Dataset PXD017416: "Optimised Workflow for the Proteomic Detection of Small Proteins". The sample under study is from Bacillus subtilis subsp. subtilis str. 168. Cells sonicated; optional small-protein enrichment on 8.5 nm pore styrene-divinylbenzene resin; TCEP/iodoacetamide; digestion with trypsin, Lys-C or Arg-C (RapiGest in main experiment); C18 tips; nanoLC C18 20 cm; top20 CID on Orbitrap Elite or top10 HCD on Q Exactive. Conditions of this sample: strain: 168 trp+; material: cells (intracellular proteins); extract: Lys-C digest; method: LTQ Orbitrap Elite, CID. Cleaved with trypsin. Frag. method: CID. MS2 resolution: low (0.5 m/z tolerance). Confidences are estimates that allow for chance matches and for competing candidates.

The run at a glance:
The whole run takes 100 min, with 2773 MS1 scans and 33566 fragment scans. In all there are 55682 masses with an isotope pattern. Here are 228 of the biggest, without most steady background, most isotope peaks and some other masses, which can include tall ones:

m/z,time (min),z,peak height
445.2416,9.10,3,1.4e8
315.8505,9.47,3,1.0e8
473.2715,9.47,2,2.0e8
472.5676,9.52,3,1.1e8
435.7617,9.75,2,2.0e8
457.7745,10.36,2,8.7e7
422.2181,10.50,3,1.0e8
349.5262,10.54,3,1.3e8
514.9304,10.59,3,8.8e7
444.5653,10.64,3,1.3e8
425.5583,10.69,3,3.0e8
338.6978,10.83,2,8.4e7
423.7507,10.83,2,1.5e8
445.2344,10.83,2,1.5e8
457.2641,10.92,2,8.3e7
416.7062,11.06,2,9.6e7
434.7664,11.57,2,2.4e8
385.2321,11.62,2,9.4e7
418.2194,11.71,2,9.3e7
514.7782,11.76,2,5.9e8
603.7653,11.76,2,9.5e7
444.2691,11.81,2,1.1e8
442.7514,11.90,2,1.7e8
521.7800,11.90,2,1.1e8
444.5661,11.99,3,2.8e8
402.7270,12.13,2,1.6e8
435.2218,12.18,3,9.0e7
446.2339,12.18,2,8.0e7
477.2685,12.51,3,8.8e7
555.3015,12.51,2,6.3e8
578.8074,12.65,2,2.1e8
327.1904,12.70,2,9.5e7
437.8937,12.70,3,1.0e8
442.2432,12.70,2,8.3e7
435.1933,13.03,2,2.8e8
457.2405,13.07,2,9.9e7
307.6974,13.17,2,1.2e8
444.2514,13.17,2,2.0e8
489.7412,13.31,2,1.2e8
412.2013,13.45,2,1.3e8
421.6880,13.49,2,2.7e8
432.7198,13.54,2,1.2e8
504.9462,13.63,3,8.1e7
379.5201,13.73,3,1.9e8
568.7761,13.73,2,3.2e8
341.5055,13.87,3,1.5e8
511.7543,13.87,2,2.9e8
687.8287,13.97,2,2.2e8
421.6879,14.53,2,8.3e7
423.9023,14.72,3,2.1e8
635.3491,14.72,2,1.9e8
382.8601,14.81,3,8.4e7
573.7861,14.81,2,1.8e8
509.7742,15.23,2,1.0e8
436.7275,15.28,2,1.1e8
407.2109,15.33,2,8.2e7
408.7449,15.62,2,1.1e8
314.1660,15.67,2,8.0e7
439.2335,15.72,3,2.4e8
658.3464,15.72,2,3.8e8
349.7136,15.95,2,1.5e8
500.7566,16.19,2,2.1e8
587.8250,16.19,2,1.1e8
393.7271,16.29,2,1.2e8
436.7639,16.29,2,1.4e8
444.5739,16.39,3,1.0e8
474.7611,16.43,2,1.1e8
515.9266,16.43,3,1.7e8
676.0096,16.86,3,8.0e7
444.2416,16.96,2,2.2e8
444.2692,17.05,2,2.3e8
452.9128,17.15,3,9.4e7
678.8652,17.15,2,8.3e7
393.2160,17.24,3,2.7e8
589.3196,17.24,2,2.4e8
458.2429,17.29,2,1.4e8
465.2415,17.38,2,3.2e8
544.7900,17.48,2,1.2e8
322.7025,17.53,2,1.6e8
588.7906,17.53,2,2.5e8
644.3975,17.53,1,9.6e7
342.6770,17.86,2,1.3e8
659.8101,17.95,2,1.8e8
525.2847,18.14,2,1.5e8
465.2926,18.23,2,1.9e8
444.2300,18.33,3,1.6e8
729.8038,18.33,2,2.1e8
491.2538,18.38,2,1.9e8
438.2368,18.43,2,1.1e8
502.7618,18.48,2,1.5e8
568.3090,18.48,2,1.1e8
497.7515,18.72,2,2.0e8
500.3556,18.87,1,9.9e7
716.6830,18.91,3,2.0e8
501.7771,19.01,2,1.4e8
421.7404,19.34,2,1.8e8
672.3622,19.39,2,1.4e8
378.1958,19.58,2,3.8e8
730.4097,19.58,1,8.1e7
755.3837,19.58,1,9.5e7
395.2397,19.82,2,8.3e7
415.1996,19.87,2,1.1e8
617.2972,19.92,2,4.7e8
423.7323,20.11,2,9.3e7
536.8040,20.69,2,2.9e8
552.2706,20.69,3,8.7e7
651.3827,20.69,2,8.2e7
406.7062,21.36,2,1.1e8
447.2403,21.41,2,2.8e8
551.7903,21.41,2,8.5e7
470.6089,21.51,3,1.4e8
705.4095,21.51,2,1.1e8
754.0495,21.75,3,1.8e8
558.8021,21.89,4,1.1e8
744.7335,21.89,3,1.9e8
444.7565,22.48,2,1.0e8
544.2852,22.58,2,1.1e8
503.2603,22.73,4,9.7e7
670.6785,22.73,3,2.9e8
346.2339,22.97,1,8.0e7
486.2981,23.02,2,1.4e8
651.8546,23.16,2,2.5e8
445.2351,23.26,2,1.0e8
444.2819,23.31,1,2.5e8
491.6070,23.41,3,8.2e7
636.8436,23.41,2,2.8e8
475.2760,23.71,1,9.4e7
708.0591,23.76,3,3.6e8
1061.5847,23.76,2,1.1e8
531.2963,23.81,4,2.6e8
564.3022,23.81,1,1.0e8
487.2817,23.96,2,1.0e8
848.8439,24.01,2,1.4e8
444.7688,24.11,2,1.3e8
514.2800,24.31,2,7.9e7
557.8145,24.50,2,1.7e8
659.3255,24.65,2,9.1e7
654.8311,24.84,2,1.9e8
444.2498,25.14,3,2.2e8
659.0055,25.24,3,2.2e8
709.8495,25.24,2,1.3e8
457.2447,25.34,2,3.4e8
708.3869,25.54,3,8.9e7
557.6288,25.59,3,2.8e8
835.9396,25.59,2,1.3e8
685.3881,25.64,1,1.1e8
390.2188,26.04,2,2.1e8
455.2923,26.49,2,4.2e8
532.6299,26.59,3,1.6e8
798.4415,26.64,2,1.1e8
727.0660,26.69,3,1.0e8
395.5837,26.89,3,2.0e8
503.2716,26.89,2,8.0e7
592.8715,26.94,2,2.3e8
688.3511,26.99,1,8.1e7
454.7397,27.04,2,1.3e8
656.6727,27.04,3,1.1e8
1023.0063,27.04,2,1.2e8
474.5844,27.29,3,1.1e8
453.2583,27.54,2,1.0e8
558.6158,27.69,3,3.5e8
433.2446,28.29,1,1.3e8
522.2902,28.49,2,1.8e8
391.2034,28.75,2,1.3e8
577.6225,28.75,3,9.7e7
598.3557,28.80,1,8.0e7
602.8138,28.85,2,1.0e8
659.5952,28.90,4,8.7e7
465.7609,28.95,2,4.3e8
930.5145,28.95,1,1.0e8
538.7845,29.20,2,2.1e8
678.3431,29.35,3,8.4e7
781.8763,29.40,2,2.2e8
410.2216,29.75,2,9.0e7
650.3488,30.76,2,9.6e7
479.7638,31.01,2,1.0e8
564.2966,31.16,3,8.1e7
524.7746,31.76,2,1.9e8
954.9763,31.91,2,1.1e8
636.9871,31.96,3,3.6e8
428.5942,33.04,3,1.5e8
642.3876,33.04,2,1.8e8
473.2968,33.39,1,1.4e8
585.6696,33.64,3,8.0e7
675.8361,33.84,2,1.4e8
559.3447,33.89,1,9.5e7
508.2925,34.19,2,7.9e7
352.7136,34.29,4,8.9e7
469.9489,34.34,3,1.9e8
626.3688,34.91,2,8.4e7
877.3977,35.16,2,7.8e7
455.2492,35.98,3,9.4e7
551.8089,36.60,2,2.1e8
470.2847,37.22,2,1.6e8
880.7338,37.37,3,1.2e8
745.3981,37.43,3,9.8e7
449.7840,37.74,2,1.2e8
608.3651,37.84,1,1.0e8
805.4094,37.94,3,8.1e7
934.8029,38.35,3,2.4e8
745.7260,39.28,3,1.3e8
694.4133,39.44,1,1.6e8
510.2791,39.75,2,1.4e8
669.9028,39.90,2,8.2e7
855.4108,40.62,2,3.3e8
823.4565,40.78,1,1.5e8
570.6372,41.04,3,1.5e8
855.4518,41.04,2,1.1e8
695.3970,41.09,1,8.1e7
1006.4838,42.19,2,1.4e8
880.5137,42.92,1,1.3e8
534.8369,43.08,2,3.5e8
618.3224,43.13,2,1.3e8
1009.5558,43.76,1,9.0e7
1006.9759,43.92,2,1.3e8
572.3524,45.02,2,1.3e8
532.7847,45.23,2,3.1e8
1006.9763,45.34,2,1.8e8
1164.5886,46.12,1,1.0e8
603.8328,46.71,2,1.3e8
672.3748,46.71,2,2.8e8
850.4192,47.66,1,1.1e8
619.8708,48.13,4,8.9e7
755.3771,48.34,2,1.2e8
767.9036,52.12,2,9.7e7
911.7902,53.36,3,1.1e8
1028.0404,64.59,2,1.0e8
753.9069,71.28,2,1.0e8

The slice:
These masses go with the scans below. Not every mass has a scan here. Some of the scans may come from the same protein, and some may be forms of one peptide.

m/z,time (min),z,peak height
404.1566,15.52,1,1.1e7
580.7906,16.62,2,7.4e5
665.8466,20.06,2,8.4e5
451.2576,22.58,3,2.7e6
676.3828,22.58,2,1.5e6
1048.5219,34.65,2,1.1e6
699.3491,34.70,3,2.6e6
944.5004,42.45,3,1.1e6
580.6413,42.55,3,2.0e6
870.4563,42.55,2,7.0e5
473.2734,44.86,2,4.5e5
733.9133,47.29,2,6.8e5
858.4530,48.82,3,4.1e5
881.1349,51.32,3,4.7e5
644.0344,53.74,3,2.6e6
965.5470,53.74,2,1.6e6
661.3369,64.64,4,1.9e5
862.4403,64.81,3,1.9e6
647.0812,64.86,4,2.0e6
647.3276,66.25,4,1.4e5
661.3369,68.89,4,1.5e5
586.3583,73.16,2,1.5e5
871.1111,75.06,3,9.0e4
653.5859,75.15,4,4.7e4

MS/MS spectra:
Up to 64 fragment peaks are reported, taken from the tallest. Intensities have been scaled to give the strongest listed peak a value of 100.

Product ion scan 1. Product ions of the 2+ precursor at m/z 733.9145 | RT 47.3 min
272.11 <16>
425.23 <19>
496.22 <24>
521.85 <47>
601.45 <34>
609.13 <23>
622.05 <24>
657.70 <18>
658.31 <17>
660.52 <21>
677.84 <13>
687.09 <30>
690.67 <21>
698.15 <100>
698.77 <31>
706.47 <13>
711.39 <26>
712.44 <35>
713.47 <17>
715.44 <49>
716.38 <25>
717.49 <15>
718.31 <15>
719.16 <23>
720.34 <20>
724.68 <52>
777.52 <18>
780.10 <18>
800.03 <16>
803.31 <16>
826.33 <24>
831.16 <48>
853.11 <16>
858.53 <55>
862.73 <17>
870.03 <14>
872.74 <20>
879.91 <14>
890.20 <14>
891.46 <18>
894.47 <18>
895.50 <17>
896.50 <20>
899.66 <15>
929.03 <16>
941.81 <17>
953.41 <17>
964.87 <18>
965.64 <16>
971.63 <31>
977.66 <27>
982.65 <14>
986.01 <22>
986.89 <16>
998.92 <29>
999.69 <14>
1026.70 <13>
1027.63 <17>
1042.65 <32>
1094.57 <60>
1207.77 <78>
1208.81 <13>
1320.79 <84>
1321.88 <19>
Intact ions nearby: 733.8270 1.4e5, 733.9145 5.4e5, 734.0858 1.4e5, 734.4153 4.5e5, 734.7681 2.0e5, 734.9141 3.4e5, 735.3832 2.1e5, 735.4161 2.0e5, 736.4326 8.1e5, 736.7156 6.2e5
Putative peptide: [Gln->pyro-Glu]-QIAEALEARELIK (prob. 99%)
Fragment annotation:
- 658.31: y5
- 858.53: y7 +EA
- 971.63: y8 +L
- 1042.65: y9 +A
- 521.85: y9^2
- 622.05: y11^2 +AE
- 425.23: b4
- 496.22: b5 +A
- 1094.57: b10
- 1207.77: b11 +L
- 1320.79: b12 +I
- 712.44: y6-NH3
- 724.68: precursor-H2O^2
- 713.47: y6-NH3 isotope
- 1208.81: b11 isotope
- 1321.88: b12 isotope

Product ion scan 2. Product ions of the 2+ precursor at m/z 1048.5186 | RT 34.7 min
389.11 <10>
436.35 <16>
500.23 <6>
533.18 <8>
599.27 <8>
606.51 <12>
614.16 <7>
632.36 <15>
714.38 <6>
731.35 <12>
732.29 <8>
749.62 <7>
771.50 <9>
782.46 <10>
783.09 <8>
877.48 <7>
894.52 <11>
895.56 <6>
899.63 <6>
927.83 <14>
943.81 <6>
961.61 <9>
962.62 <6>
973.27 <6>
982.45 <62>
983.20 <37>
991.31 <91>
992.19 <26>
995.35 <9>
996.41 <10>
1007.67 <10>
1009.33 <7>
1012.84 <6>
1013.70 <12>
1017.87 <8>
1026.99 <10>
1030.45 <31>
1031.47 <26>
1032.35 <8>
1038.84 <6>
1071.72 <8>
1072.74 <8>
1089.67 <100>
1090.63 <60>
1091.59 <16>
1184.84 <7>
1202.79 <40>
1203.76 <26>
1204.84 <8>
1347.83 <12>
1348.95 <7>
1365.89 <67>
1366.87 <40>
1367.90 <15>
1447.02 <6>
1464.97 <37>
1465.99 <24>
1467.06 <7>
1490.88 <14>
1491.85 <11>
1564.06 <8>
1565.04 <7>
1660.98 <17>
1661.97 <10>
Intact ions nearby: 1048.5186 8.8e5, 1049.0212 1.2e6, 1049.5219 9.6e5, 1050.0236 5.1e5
Putative peptide: DQC[Carbamidomethyl]EVVYLPRTEGISTTK (prob. 99%)
Fragment annotation:
- 436.35: y4
- 606.51: y6 +GI
- 1089.67: y10
- 1202.79: y11 +L
- 1365.89: y12 +Y
- 1464.97: y13 +V
- 1564.06: y14 +V
- 782.46: y14^2
- 991.31: y17^2 +QC[Carbamidomethyl]E
- 533.18: b4
- 632.36: b5 +V
- 731.35: b6 +V
- 894.52: b7 +Y
- 1007.67: b8 +L
- 1490.88: b12
- 1660.98: b14 +GI
- 1071.72: y10-H2O
- 1072.74: y10-NH3
- 1184.84: y11-H2O
- 1347.83: y12-H2O
- 1447.02: y13-H2O
- 714.38: b6-NH3
- 877.48: b7-NH3
- 895.56: b7 isotope
- 1090.63: y10 isotope
- 1203.76: y11 isotope
- 1348.95: y12-H2O isotope
- 1366.87: y12 isotope
- 1465.99: y13 isotope
- 1491.85: b12 isotope
- 1565.04: y14 isotope
- 1661.97: b14 isotope

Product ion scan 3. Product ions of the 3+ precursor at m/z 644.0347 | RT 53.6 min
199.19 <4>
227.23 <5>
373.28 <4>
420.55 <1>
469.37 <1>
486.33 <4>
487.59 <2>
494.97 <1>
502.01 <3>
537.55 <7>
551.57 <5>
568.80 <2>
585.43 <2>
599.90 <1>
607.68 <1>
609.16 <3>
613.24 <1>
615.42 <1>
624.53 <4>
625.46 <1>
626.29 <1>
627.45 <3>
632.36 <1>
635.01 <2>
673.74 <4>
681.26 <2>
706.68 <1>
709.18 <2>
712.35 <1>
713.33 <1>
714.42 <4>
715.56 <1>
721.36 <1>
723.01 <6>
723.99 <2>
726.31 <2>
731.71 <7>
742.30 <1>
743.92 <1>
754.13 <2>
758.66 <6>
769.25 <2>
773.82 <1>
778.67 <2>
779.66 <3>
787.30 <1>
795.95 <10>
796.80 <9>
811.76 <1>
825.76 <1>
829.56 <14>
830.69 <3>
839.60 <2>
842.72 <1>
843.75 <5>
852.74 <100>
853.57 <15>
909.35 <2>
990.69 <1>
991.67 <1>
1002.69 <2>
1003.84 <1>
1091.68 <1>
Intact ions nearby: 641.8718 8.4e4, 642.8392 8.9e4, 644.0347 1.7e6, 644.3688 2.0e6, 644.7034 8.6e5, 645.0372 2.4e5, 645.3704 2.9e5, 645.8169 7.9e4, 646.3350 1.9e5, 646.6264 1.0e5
Putative peptide: LILETIRYVDEVIPEK (prob. 99%)
Fragment annotation:
- 373.28: y3 +PEK
- 486.33: y4 +I
- 714.42: y6 +EV
- 829.56: y7 +D
- 624.53: y10^2 +RYV
- 731.71: y12^2 +TI
- 795.95: y13^2 +E
- 852.74: y14^2 +L
- 909.35: y15^2 +I
- 227.23: b2 +LI
- 502.01: b8^2
- 551.57: b9^2 +V
- 609.16: b10^2 +D
- 779.66: b13^2 +EVI
- 199.19: a2
- 715.56: y6 isotope
- 830.69: y7 isotope

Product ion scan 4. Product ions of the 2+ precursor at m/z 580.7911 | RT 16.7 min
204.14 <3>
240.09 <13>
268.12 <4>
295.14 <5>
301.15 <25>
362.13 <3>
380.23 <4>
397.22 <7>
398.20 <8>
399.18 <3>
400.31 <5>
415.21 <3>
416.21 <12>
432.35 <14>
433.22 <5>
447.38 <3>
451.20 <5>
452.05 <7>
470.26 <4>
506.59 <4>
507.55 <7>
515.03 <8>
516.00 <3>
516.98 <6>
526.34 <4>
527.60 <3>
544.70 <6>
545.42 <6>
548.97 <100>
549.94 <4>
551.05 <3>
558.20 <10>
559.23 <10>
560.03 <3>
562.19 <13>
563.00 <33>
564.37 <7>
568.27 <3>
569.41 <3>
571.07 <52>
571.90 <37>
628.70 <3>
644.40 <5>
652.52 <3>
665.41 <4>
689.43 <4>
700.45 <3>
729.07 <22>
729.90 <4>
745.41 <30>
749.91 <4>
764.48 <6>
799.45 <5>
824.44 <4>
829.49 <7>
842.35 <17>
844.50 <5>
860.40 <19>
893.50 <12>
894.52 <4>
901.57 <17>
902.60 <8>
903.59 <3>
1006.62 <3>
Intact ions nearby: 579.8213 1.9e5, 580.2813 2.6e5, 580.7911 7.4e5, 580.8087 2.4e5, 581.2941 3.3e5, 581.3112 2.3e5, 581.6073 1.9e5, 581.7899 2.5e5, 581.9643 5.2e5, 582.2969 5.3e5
Putative peptide: AGSTVTEDVPGK (prob. 99%)
Fragment annotation:
- 204.14: y2 +GK
- 301.15: y3 +P
- 400.31: y4 +V
- 644.40: y6 +ED
- 745.41: y7 +T
- 844.50: y8 +V
- 416.21: b5
- 860.40: b9
- 398.20: b5-H2O
- 842.35: b9-H2O

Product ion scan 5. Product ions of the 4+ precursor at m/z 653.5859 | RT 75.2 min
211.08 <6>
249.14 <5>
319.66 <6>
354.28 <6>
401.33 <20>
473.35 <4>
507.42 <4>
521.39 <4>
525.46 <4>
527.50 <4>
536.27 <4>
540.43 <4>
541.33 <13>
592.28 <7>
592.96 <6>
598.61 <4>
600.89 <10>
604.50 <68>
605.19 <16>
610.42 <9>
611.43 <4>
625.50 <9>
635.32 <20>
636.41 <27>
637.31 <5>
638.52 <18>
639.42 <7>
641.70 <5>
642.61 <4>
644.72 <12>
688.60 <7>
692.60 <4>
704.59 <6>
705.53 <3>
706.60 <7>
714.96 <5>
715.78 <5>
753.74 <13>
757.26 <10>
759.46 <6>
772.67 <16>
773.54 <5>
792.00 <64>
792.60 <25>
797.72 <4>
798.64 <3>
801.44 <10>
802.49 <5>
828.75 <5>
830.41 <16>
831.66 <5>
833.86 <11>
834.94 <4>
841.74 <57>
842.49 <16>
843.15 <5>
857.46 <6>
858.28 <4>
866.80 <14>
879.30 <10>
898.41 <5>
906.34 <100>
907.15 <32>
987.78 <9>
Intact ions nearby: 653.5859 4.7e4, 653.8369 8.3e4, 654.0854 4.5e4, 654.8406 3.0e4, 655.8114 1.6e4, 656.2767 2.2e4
Putative peptide: [Delta:H(2)C(2)]-IVDFHYPGLDEVEQLAAHVTGFK (prob. 80%); or something else (prob. 20%)
Fragment annotation:
- 688.60: y6
- 759.46: y7 +A
- 830.41: y8 +A
- 600.89: y11^2 +EQL
- 772.67: y14^2 +DEV
- 857.46: y16^2 +GL
- 906.34: y17^2 +P
- 604.50: y17^3
- 987.78: y18^2 +Y
- 753.74: y20^3 +FH
- 792.00: y21^3 +D
- 354.28: b3 +[Delta:H(2)C(2)]-IVD
- 638.52: b5 +FH
- 801.44: b6 +Y
- 898.41: b7 +P
- 610.42: a5
- 401.33: b6^2 or y11^3
- 639.42: b5 isotope
- 802.49: b6 isotope

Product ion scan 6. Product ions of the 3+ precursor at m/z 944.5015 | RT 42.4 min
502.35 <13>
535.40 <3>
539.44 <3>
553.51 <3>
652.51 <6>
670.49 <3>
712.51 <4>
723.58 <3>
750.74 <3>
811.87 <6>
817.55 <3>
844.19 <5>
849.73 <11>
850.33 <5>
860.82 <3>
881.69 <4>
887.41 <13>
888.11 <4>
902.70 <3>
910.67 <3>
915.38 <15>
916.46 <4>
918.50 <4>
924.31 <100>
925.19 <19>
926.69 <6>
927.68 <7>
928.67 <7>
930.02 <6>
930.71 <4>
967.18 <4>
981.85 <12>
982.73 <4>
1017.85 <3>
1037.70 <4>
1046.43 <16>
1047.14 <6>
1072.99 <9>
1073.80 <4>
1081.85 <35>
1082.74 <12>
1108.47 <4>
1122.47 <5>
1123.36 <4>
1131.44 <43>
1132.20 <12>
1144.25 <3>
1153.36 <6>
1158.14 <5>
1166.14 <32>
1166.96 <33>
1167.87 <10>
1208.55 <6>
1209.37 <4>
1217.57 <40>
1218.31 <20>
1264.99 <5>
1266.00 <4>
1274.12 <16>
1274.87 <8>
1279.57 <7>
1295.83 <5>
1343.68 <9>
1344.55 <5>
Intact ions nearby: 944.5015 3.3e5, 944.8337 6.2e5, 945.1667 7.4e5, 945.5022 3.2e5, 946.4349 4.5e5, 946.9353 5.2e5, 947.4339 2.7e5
Putative peptide: ATILTAVAEDPTGYGRIIRSEN[Deamidated]GAVQK (prob. 80%); or something else (prob. 20%)
Fragment annotation:
- 502.35: y5
- 924.31: y17^2
- 981.85: y18^2 +D
- 1046.43: y19^2 +E
- 1081.85: y20^2 +A
- 1131.44: y21^2 +V
- 1166.96: y22^2 +A
- 1217.57: y23^2 +T
- 1274.12: y24^2 +L
- 849.73: y24^3
- 887.41: y25^3 +I
- 670.49: b7
- 1343.68: b26^2
- 1072.99: y20-NH3^2 or y20-H2O^2

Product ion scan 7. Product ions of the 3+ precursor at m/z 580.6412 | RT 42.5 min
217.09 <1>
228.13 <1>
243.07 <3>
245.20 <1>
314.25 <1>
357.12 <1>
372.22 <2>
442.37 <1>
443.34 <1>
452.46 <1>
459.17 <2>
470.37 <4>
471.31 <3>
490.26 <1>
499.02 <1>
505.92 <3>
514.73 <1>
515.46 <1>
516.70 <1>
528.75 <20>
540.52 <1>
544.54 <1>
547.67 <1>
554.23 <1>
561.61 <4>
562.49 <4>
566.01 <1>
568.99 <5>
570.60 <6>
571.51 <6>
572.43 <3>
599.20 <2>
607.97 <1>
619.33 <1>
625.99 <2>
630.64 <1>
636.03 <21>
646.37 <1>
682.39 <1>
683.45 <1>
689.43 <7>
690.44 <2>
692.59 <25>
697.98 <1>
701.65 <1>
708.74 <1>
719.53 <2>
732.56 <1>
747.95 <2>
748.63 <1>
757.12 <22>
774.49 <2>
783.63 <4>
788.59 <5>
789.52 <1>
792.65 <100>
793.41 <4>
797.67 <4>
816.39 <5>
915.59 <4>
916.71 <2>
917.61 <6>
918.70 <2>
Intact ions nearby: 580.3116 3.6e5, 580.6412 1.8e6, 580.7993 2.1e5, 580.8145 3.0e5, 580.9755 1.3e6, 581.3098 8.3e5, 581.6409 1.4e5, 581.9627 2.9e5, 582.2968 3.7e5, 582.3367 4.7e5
Putative peptide: GVAELMEAGRHVLTEK (prob. 99%)
Fragment annotation:
- 505.92: y9^2
- 570.60: y10^2 +E
- 636.03: y11^2 +M
- 692.59: y12^2 +L
- 757.12: y13^2 +E
- 792.65: y14^2 +A
- 528.75: y14^3
- 625.99: b12^2
- 797.67: b15^2 +LTE
- 747.95: y13-H2O^2
- 788.59: b15-H2O^2

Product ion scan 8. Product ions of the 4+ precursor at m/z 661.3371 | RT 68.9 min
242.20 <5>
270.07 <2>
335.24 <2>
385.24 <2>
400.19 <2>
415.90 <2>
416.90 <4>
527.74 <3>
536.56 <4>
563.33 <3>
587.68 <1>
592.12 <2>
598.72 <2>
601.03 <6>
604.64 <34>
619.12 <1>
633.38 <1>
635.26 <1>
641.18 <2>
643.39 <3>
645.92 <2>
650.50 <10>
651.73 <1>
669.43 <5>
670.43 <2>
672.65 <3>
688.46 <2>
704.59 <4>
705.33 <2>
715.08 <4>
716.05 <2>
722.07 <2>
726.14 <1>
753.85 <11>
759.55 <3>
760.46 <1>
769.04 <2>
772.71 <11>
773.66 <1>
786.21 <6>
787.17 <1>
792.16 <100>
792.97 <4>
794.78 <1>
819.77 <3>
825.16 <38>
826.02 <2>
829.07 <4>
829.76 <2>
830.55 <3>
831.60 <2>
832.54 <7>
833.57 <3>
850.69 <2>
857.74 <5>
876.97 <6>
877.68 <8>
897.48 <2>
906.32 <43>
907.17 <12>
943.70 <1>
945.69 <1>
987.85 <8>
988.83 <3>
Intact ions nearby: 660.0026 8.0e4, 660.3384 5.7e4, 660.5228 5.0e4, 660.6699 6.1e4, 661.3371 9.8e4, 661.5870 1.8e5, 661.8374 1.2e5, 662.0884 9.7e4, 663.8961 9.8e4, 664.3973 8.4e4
Putative peptide: [Carbamidomethyl]-IVDFHYPGLDEVEQLAAHVTGFK (prob. 75%); or IVD[Carbamidomethyl]FHYPGLDEVEQLAAHVTGFK (prob. 5%); or something else (prob. 20%)
Positional isomers that this scan does not fully resolve.
Fragment annotation (first sequence):
- 688.46: y6
- 759.55: y7 +A
- 830.55: y8 +A
- 601.03: y11^2 +EQL
- 650.50: y12^2 +V
- 715.08: y13^2 +E
- 772.71: y14^2 +D
- 829.07: y15^2 +L
- 857.74: y16^2 +G
- 906.32: y17^2 +P
- 604.64: y17^3
- 987.85: y18^2 +Y
- 753.85: y20^3 +FH
- 792.16: y21^3 +D
- 825.16: y22^3 +V
- 385.24: b3 +[Carbamidomethyl]-IVD
- 669.43: b5 +FH
- 832.54: b6 +Y
- 850.69: b14^2
- 242.20: a2
- 760.46: y7 isotope
- 833.57: b6 isotope

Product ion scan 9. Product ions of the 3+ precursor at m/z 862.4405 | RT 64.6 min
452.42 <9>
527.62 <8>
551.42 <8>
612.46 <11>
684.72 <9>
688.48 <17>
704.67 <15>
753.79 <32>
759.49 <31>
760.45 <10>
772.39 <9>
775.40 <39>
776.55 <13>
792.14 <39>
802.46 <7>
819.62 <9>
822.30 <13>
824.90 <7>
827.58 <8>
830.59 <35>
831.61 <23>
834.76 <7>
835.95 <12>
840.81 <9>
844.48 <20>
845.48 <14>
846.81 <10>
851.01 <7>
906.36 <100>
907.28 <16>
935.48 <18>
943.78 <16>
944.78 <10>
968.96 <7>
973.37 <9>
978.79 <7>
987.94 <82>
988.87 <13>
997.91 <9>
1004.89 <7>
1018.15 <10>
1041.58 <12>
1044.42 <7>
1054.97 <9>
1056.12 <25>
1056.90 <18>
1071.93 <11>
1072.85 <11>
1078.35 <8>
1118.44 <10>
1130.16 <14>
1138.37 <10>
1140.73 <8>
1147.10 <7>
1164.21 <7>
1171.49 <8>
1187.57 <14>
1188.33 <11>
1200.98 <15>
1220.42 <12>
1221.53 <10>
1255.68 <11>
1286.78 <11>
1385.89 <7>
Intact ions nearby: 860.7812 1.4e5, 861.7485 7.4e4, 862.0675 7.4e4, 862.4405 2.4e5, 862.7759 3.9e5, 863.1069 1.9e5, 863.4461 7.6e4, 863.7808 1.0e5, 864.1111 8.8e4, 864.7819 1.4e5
Putative peptide: IVDFHYPGLDEVEQLAAHVTGFK (prob. 99%)
Fragment annotation:
- 452.42: y4
- 551.42: y5 +V
- 688.48: y6 +H
- 759.49: y7 +A
- 830.59: y8 +A
- 943.78: y9 +L
- 1071.93: y10 +Q
- 772.39: y14^2
- 906.36: y17^2 +PGL
- 987.94: y18^2 +Y
- 1056.12: y19^2 +H
- 704.67: y19^3
- 753.79: y20^3 +F
- 1187.57: y21^2 +D
- 792.14: y21^3
- 824.90: y22^3 +V
- 612.46: b5
- 775.40: b6 +Y
- 1286.78: b11
- 1385.89: b12 +V
- 822.30: b14^2 +EQ
- 1018.15: b18^2
- 1118.44: b20^2 +VT
- 1220.42: b22^2 +GF
- 978.79: y18-H2O^2
- 760.45: y7 isotope
- 776.55: b6 isotope
- 831.61: y8 isotope
- 944.78: y9 isotope

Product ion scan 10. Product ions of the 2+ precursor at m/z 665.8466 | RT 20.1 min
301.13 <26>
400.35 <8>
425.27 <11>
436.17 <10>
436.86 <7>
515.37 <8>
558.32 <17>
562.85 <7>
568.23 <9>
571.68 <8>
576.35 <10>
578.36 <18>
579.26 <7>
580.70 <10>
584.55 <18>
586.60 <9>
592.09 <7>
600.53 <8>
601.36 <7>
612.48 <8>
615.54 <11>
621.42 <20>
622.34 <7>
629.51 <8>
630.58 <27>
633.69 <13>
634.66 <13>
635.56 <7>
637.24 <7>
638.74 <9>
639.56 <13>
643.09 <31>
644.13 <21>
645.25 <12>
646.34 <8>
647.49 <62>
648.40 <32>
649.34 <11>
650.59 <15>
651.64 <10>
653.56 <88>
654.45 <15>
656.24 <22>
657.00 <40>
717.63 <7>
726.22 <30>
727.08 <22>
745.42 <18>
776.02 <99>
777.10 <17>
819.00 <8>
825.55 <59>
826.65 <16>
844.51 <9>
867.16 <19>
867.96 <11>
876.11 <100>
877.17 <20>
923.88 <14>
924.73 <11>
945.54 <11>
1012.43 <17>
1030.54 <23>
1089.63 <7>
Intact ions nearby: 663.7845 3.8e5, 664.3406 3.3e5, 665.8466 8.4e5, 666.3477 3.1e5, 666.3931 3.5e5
Relative to scan 4, the neutral mass is about 170.11 Da heavier. Recurring here: that scan's y3, y4, y7 and y8. Moved by the same mass: scan 4's b9 to 1030.54 (b11 here).
Putative peptide: VAAGSTVTEDVPGK (prob. 99%)
Fragment annotation:
- 301.13: y3 +PGK
- 400.35: y4 +V
- 515.37: y5 +D
- 745.42: y7 +TE
- 844.51: y8 +V
- 945.54: y9 +T
- 1089.63: y11 +GS
- 1030.54: b11
- 568.23: b7-H2O
- 1012.43: b11-H2O
- 657.00: precursor-H2O^2

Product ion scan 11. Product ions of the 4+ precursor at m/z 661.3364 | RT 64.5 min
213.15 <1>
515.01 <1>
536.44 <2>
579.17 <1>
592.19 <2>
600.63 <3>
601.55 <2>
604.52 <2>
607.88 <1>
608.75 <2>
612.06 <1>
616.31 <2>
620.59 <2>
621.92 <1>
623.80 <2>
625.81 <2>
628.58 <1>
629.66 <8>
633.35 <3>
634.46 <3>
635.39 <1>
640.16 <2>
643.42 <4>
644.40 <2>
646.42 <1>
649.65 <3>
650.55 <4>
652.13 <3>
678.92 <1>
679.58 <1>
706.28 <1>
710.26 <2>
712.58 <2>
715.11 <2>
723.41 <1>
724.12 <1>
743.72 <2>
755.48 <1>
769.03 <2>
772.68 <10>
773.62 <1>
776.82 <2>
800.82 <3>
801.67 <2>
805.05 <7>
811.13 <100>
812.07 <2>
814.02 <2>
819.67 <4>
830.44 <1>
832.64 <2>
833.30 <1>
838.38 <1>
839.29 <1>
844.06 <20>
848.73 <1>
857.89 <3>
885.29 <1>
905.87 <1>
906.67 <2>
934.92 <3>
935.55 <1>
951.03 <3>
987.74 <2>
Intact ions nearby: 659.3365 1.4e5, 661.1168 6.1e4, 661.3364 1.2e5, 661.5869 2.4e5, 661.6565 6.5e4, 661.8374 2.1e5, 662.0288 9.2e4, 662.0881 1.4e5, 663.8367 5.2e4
Putative peptide: IVDFH[Carbamidomethyl]YPGLDEVEQLAAHVTGFK (prob. 30%); or IVD[Carbamidomethyl]FHYPGLDEVEQLAAHVTGFK (prob. 15%); or [Carbamidomethyl]-IVDFHYPGLDEVEQLAAHVTGFK (prob. 10%); or IVDFHYPGLDEVE[Carbamidomethyl]QLAAHVTGFK (prob. 10%); or something else (prob. 35%)
Positional isomers that this scan does not fully resolve.
Fragment annotation (first sequence):
- 536.44: y10^2
- 650.55: y12^2 +VE
- 811.13: y21^3
- 844.06: y22^3 +V
- 772.68: y14^2 or y20^3

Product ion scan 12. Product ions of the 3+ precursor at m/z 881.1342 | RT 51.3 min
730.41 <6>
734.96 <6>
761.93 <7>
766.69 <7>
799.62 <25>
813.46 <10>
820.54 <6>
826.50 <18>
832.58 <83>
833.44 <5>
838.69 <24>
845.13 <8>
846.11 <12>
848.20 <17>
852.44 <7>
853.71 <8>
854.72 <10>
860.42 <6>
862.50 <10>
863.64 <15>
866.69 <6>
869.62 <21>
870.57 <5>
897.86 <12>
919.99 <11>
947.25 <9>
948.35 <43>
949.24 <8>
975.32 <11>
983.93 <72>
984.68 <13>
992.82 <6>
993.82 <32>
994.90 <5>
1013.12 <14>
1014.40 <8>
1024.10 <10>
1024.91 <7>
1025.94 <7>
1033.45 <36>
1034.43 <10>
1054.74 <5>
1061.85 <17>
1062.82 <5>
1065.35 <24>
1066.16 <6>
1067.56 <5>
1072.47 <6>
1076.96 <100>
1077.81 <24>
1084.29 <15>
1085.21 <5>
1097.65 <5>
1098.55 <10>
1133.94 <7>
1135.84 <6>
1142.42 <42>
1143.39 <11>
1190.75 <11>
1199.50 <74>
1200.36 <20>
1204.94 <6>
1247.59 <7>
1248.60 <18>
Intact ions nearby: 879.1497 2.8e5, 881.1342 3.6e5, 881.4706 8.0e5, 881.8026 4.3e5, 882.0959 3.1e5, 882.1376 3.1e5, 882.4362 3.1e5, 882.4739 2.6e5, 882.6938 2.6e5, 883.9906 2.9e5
Putative peptide: FPNMSVATVYNNLRVFRESGLVK (prob. 99%)
Fragment annotation:
- 1190.75: y10
- 897.86: y15^2
- 948.35: y16^2 +T
- 983.93: y17^2 +A
- 1033.45: y18^2 +V
- 1076.96: y19^2 +S
- 1199.50: y21^2 +NM
- 832.58: b22^3 or y22^3
- 848.20: y14^2 or b8
- 1142.42: y20^2 or b20^2

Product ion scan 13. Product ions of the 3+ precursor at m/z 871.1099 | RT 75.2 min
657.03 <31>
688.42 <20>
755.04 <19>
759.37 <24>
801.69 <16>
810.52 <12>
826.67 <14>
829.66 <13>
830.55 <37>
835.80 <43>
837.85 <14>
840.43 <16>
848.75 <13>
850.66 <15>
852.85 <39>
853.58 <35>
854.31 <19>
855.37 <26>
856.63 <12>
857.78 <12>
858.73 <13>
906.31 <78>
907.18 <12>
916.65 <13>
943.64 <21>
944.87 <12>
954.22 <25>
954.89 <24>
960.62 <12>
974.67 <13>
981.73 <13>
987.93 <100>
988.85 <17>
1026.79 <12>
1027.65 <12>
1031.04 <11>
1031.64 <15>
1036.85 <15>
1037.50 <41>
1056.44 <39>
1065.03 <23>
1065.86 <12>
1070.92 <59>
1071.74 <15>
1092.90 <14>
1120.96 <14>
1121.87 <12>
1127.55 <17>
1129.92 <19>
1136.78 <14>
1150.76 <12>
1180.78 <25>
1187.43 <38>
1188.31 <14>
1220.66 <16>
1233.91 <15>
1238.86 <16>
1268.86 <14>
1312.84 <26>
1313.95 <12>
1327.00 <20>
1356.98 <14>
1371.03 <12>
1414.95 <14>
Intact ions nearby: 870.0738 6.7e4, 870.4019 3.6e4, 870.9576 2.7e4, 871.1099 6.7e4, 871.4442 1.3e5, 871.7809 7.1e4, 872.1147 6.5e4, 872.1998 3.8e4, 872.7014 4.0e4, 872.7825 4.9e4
Against scan 9, this peptide measures about 26.01 Da heavier. Shared peaks include that scan's y6, y7, y8, y9, y17^2, y18^2, y19^2 and y21^2. Shifted by that mass, divided by the ion's charge: that scan's b18^2 to 1031.04.
Putative peptide: [Delta:H(2)C(2)]-IVDFHYPGLDEVEQLAAHVTGFK (prob. 70%); or something else (prob. 30%)
Fragment annotation:
- 688.42: y6
- 759.37: y7 +A
- 830.55: y8 +A
- 943.64: y9 +L
- 857.78: y16^2
- 906.31: y17^2 +P
- 987.93: y18^2 +Y
- 1056.44: y19^2 +H
- 1129.92: y20^2 +F
- 1187.43: y21^2 +D
- 657.03: b11^2
- 1031.04: b18^2
- 1150.76: b21-H2O^2

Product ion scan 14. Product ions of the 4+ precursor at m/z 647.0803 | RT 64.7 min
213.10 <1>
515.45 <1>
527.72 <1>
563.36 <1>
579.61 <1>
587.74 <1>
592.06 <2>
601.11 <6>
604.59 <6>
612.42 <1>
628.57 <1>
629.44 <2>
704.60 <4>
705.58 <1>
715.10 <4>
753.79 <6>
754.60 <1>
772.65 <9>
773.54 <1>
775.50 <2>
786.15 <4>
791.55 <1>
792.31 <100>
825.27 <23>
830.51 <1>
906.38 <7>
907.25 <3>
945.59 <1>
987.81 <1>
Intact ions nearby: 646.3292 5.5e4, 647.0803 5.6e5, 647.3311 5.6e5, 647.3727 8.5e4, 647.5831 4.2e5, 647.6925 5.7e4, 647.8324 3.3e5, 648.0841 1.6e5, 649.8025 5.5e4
The same neutral mass as scan 9, in a different charge state and at about the same time. Shared peaks include that scan's b6, y14^2, y17^2, y19^3 and y20^3.
Putative peptide: IVDFHYPGLDEVEQLAAHVTGFK (prob. 90%)
Fragment annotation:
- 601.11: y11^2
- 715.10: y13^2 +EV
- 772.65: y14^2 +D
- 906.38: y17^2 +PGL
- 604.59: y17^3
- 704.60: y19^3 +HY
- 753.79: y20^3 +F
- 775.50: b6
- 592.06: y11-H2O^2

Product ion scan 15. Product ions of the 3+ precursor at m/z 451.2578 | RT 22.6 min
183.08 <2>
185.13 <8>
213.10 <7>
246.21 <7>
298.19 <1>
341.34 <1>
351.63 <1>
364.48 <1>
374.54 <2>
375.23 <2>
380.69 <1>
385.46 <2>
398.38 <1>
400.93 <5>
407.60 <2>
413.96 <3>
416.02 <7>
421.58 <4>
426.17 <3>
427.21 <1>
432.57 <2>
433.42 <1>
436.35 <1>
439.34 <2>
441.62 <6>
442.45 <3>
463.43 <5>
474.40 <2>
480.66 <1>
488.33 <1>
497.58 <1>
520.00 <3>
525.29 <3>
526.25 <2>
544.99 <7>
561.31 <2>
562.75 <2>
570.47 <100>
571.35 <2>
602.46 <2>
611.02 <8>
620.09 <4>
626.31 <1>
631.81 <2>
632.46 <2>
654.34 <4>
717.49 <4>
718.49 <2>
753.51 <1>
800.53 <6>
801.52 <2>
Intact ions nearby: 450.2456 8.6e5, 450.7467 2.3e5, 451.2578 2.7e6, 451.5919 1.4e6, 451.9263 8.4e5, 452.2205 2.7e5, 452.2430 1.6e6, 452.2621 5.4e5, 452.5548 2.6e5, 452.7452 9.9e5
Putative peptide: LVTIVGHGAEEVK (prob. 99%)
Fragment annotation:
- 246.21: y2 +VK
- 463.43: y9^2
- 520.00: y10^2 +I
- 570.47: y11^2 +T
- 620.09: y12^2 +V
- 213.10: b2 +LV
- 611.02: y12-H2O^2
- 185.13: a2

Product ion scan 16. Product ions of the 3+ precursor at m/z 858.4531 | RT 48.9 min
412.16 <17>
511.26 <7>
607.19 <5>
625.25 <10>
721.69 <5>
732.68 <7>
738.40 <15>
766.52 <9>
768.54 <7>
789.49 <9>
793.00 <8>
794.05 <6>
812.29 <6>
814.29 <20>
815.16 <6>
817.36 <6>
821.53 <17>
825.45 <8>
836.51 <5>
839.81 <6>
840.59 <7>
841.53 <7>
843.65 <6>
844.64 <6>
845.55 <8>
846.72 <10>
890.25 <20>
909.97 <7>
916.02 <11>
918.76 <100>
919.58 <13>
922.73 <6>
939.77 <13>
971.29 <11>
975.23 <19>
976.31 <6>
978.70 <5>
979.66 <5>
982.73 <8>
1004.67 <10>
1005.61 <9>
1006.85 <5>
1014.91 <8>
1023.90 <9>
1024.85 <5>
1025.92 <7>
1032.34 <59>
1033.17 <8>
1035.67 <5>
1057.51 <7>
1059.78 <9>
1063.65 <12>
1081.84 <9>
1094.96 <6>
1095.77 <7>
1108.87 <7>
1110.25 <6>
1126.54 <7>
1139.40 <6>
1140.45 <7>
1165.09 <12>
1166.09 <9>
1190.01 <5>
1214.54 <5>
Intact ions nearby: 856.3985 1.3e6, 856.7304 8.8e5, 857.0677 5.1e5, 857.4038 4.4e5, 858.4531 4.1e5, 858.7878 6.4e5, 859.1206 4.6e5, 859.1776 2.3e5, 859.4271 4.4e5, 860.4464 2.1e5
Putative peptide: [Delta:H(2)C(2)]-VGNDVNIGPFAHIRPDSVIGNEVK (prob. 85%); or something else (prob. 15%)
Fragment annotation:
- 845.55: y8
- 1057.51: y10 +PD
- 732.68: y13^2 +HIR
- 890.25: y16^2 +PFA
- 918.76: y17^2 +G
- 975.23: y18^2 +I
- 1032.34: y19^2 +N
- 1081.84: y20^2 +V
- 1139.40: y21^2 +D
- 412.16: b4
- 511.26: b5 +V
- 625.25: b6 +N
- 738.40: b7 +I
- 1165.09: b22^2

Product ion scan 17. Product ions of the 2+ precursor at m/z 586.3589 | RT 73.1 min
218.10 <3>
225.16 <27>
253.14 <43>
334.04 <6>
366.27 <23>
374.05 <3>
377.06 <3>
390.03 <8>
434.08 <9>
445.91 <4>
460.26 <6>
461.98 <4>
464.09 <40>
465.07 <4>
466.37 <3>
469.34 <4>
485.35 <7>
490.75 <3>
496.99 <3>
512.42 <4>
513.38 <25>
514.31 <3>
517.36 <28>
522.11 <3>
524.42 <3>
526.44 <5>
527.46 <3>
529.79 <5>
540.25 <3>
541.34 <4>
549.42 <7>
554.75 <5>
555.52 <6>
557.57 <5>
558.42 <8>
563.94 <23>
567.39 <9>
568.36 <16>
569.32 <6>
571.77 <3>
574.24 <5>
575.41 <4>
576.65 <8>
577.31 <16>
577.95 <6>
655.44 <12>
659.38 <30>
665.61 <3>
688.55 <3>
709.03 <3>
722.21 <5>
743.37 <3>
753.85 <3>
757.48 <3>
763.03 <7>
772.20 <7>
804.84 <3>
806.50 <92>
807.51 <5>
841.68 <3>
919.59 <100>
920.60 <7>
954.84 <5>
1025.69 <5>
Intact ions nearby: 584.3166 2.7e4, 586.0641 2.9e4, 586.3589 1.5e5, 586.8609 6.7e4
Putative peptide: [Delta:H(2)C(2)]-LLIFAAGELAK (prob. 65%); or something else (prob. 35%)
Fragment annotation:
- 218.10: y2 +AK
- 460.26: y4 +EL
- 517.36: y5 +G
- 659.38: y7 +AA
- 806.50: y8 +F
- 919.59: y9 +I
- 253.14: b2 +[Delta:H(2)C(2)]-LL
- 366.27: b3 +I
- 513.38: b4 +F
- 655.44: b6 +AA
- 1025.69: b10
- 567.39: b5-NH3
- 225.16: a2
- 485.35: a4
- 577.31: precursor-H2O^2
- 514.31: b4 isotope
- 807.51: y8 isotope
- 920.60: y9 isotope

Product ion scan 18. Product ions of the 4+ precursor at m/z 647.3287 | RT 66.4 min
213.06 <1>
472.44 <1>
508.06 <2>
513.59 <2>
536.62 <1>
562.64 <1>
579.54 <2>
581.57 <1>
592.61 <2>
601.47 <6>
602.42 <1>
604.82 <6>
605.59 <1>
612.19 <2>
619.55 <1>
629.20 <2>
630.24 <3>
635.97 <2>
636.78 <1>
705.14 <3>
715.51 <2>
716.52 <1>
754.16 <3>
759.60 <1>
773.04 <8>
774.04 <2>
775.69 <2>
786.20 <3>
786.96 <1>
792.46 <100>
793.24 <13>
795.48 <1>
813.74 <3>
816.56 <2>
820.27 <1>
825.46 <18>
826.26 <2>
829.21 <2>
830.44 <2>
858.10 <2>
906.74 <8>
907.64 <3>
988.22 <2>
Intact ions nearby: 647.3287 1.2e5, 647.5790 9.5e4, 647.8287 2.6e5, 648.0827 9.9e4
Compared with scan 9, the neutral mass is about 0.99 Da heavier. Recurring here: scan 9's b5, y17^2 and y21^3.
Putative peptide: IVDFHYPGLDEVEQ[Deamidated]LAAHVTGFK (prob. 95%)
Fragment annotation:
- 601.47: y11^2
- 715.51: y13^2 +EV
- 773.04: y14^2 +D
- 906.74: y17^2 +PGL
- 604.82: y17^3
- 792.46: y21^3
- 825.46: y22^3 +V
- 612.19: b5

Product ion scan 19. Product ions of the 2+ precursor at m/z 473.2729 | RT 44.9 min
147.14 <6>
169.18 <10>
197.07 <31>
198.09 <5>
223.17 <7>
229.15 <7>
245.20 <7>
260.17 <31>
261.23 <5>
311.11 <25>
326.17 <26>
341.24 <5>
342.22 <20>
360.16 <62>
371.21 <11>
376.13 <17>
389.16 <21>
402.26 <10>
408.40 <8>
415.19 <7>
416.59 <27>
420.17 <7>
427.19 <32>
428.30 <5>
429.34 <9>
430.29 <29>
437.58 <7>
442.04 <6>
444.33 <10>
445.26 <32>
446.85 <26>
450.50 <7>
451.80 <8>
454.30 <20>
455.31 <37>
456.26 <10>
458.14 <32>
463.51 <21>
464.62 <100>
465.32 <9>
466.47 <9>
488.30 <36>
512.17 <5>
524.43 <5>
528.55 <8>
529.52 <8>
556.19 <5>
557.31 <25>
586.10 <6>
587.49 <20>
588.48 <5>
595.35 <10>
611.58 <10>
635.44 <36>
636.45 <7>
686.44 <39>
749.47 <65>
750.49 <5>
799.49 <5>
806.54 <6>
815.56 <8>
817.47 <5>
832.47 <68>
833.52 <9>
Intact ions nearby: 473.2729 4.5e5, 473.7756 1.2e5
Putative peptide: [Delta:H(2)C(2)]-IGNFVEIK (prob. 65%); or something else (prob. 35%)
Fragment annotation:
- 147.14: y1 +K
- 260.17: y2 +I
- 389.16: y3 +E
- 488.30: y4 +V
- 635.44: y5 +F
- 749.47: y6 +N
- 806.54: y7 +G
- 197.07: b2 +[Delta:H(2)C(2)]-IG
- 311.11: b3 +N
- 458.14: b4 +F
- 557.31: b5 +V
- 686.44: b6 +E
- 799.49: b7 +I
- 371.21: y3-H2O
- 169.18: a2
- 464.62: precursor-H2O^2
- 636.45: y5 isotope
- 750.49: y6 isotope

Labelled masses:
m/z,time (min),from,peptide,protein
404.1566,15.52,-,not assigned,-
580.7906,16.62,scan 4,AGSTVTEDVPGK,glmU
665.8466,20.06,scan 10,VAAGSTVTEDVPGK,glmU
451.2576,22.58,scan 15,LVTIVGHGAEEVK,glmU
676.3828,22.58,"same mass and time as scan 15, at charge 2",LVTIVGHGAEEVK,glmU
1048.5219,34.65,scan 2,DQC[Carbamidomethyl]EVVYLPRTEGISTTK,tagD
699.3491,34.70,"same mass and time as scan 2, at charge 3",DQC[Carbamidomethyl]EVVYLPRTEGISTTK,tagD
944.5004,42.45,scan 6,ATILTAVAEDPTGYGRIIRSEN[Deamidated]GAVQK (uncertain),"a variant or close relative of glmU, if the peptide is right"
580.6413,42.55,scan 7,GVAELMEAGRHVLTEK,ureA
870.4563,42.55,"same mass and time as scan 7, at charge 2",GVAELMEAGRHVLTEK,ureA
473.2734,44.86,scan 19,[Delta:H(2)C(2)]-IGNFVEIK (uncertain),"glmU, if the peptide is right"
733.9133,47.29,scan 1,[Gln->pyro-Glu]-QIAEALEARELIK,yqeI
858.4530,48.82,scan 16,[Delta:H(2)C(2)]-VGNDVNIGPFAHIRPDSVIGNEVK,glmU
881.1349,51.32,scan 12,FPNMSVATVYNNLRVFRESGLVK,perR
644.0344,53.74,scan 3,LILETIRYVDEVIPEK,tagD
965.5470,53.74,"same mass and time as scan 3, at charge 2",LILETIRYVDEVIPEK,tagD
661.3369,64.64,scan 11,IVDFH[Carbamidomethyl]YPGLDEVEQLAAHVTGFK (only a guess),"perR, if the peptide is right"
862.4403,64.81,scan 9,IVDFHYPGLDEVEQLAAHVTGFK,perR
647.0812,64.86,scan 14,IVDFHYPGLDEVEQLAAHVTGFK,perR
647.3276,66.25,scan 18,IVDFHYPGLDEVEQ[Deamidated]LAAHVTGFK,perR
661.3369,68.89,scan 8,[Carbamidomethyl]-IVDFHYPGLDEVEQLAAHVTGFK (uncertain),"perR, if the peptide is right"
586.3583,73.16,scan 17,[Delta:H(2)C(2)]-LLIFAAGELAK (uncertain),"ureA, if the peptide is right"
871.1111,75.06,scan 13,[Delta:H(2)C(2)]-IVDFHYPGLDEVEQLAAHVTGFK (uncertain),"perR, if the peptide is right"
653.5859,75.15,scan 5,[Delta:H(2)C(2)]-IVDFHYPGLDEVEQLAAHVTGFK (uncertain),"perR, if the peptide is right"

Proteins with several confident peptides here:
- Scans 2 and 3: 2 peptides of Glycerol-3-phosphate cytidylyltransferase (tagD, P27623). These scans cover residues 57-72 and 104-121 of its 129 residues.
- Scans 4, 10, 15 and 16: 4 peptides of Bifunctional protein GlmU (glmU, P14192). These scans cover residues 49-61, 320-343 and 421-434 of its 456 residues. Scans 6 and 19 may belong here too.
- Scans 9, 12, 14 and 18: 2 peptides of Peroxide operon regulator (perR, P71086). These scans cover residues 51-73 and 102-124 of its 145 residues. Scans 5, 8, 11 and 13 may belong here too.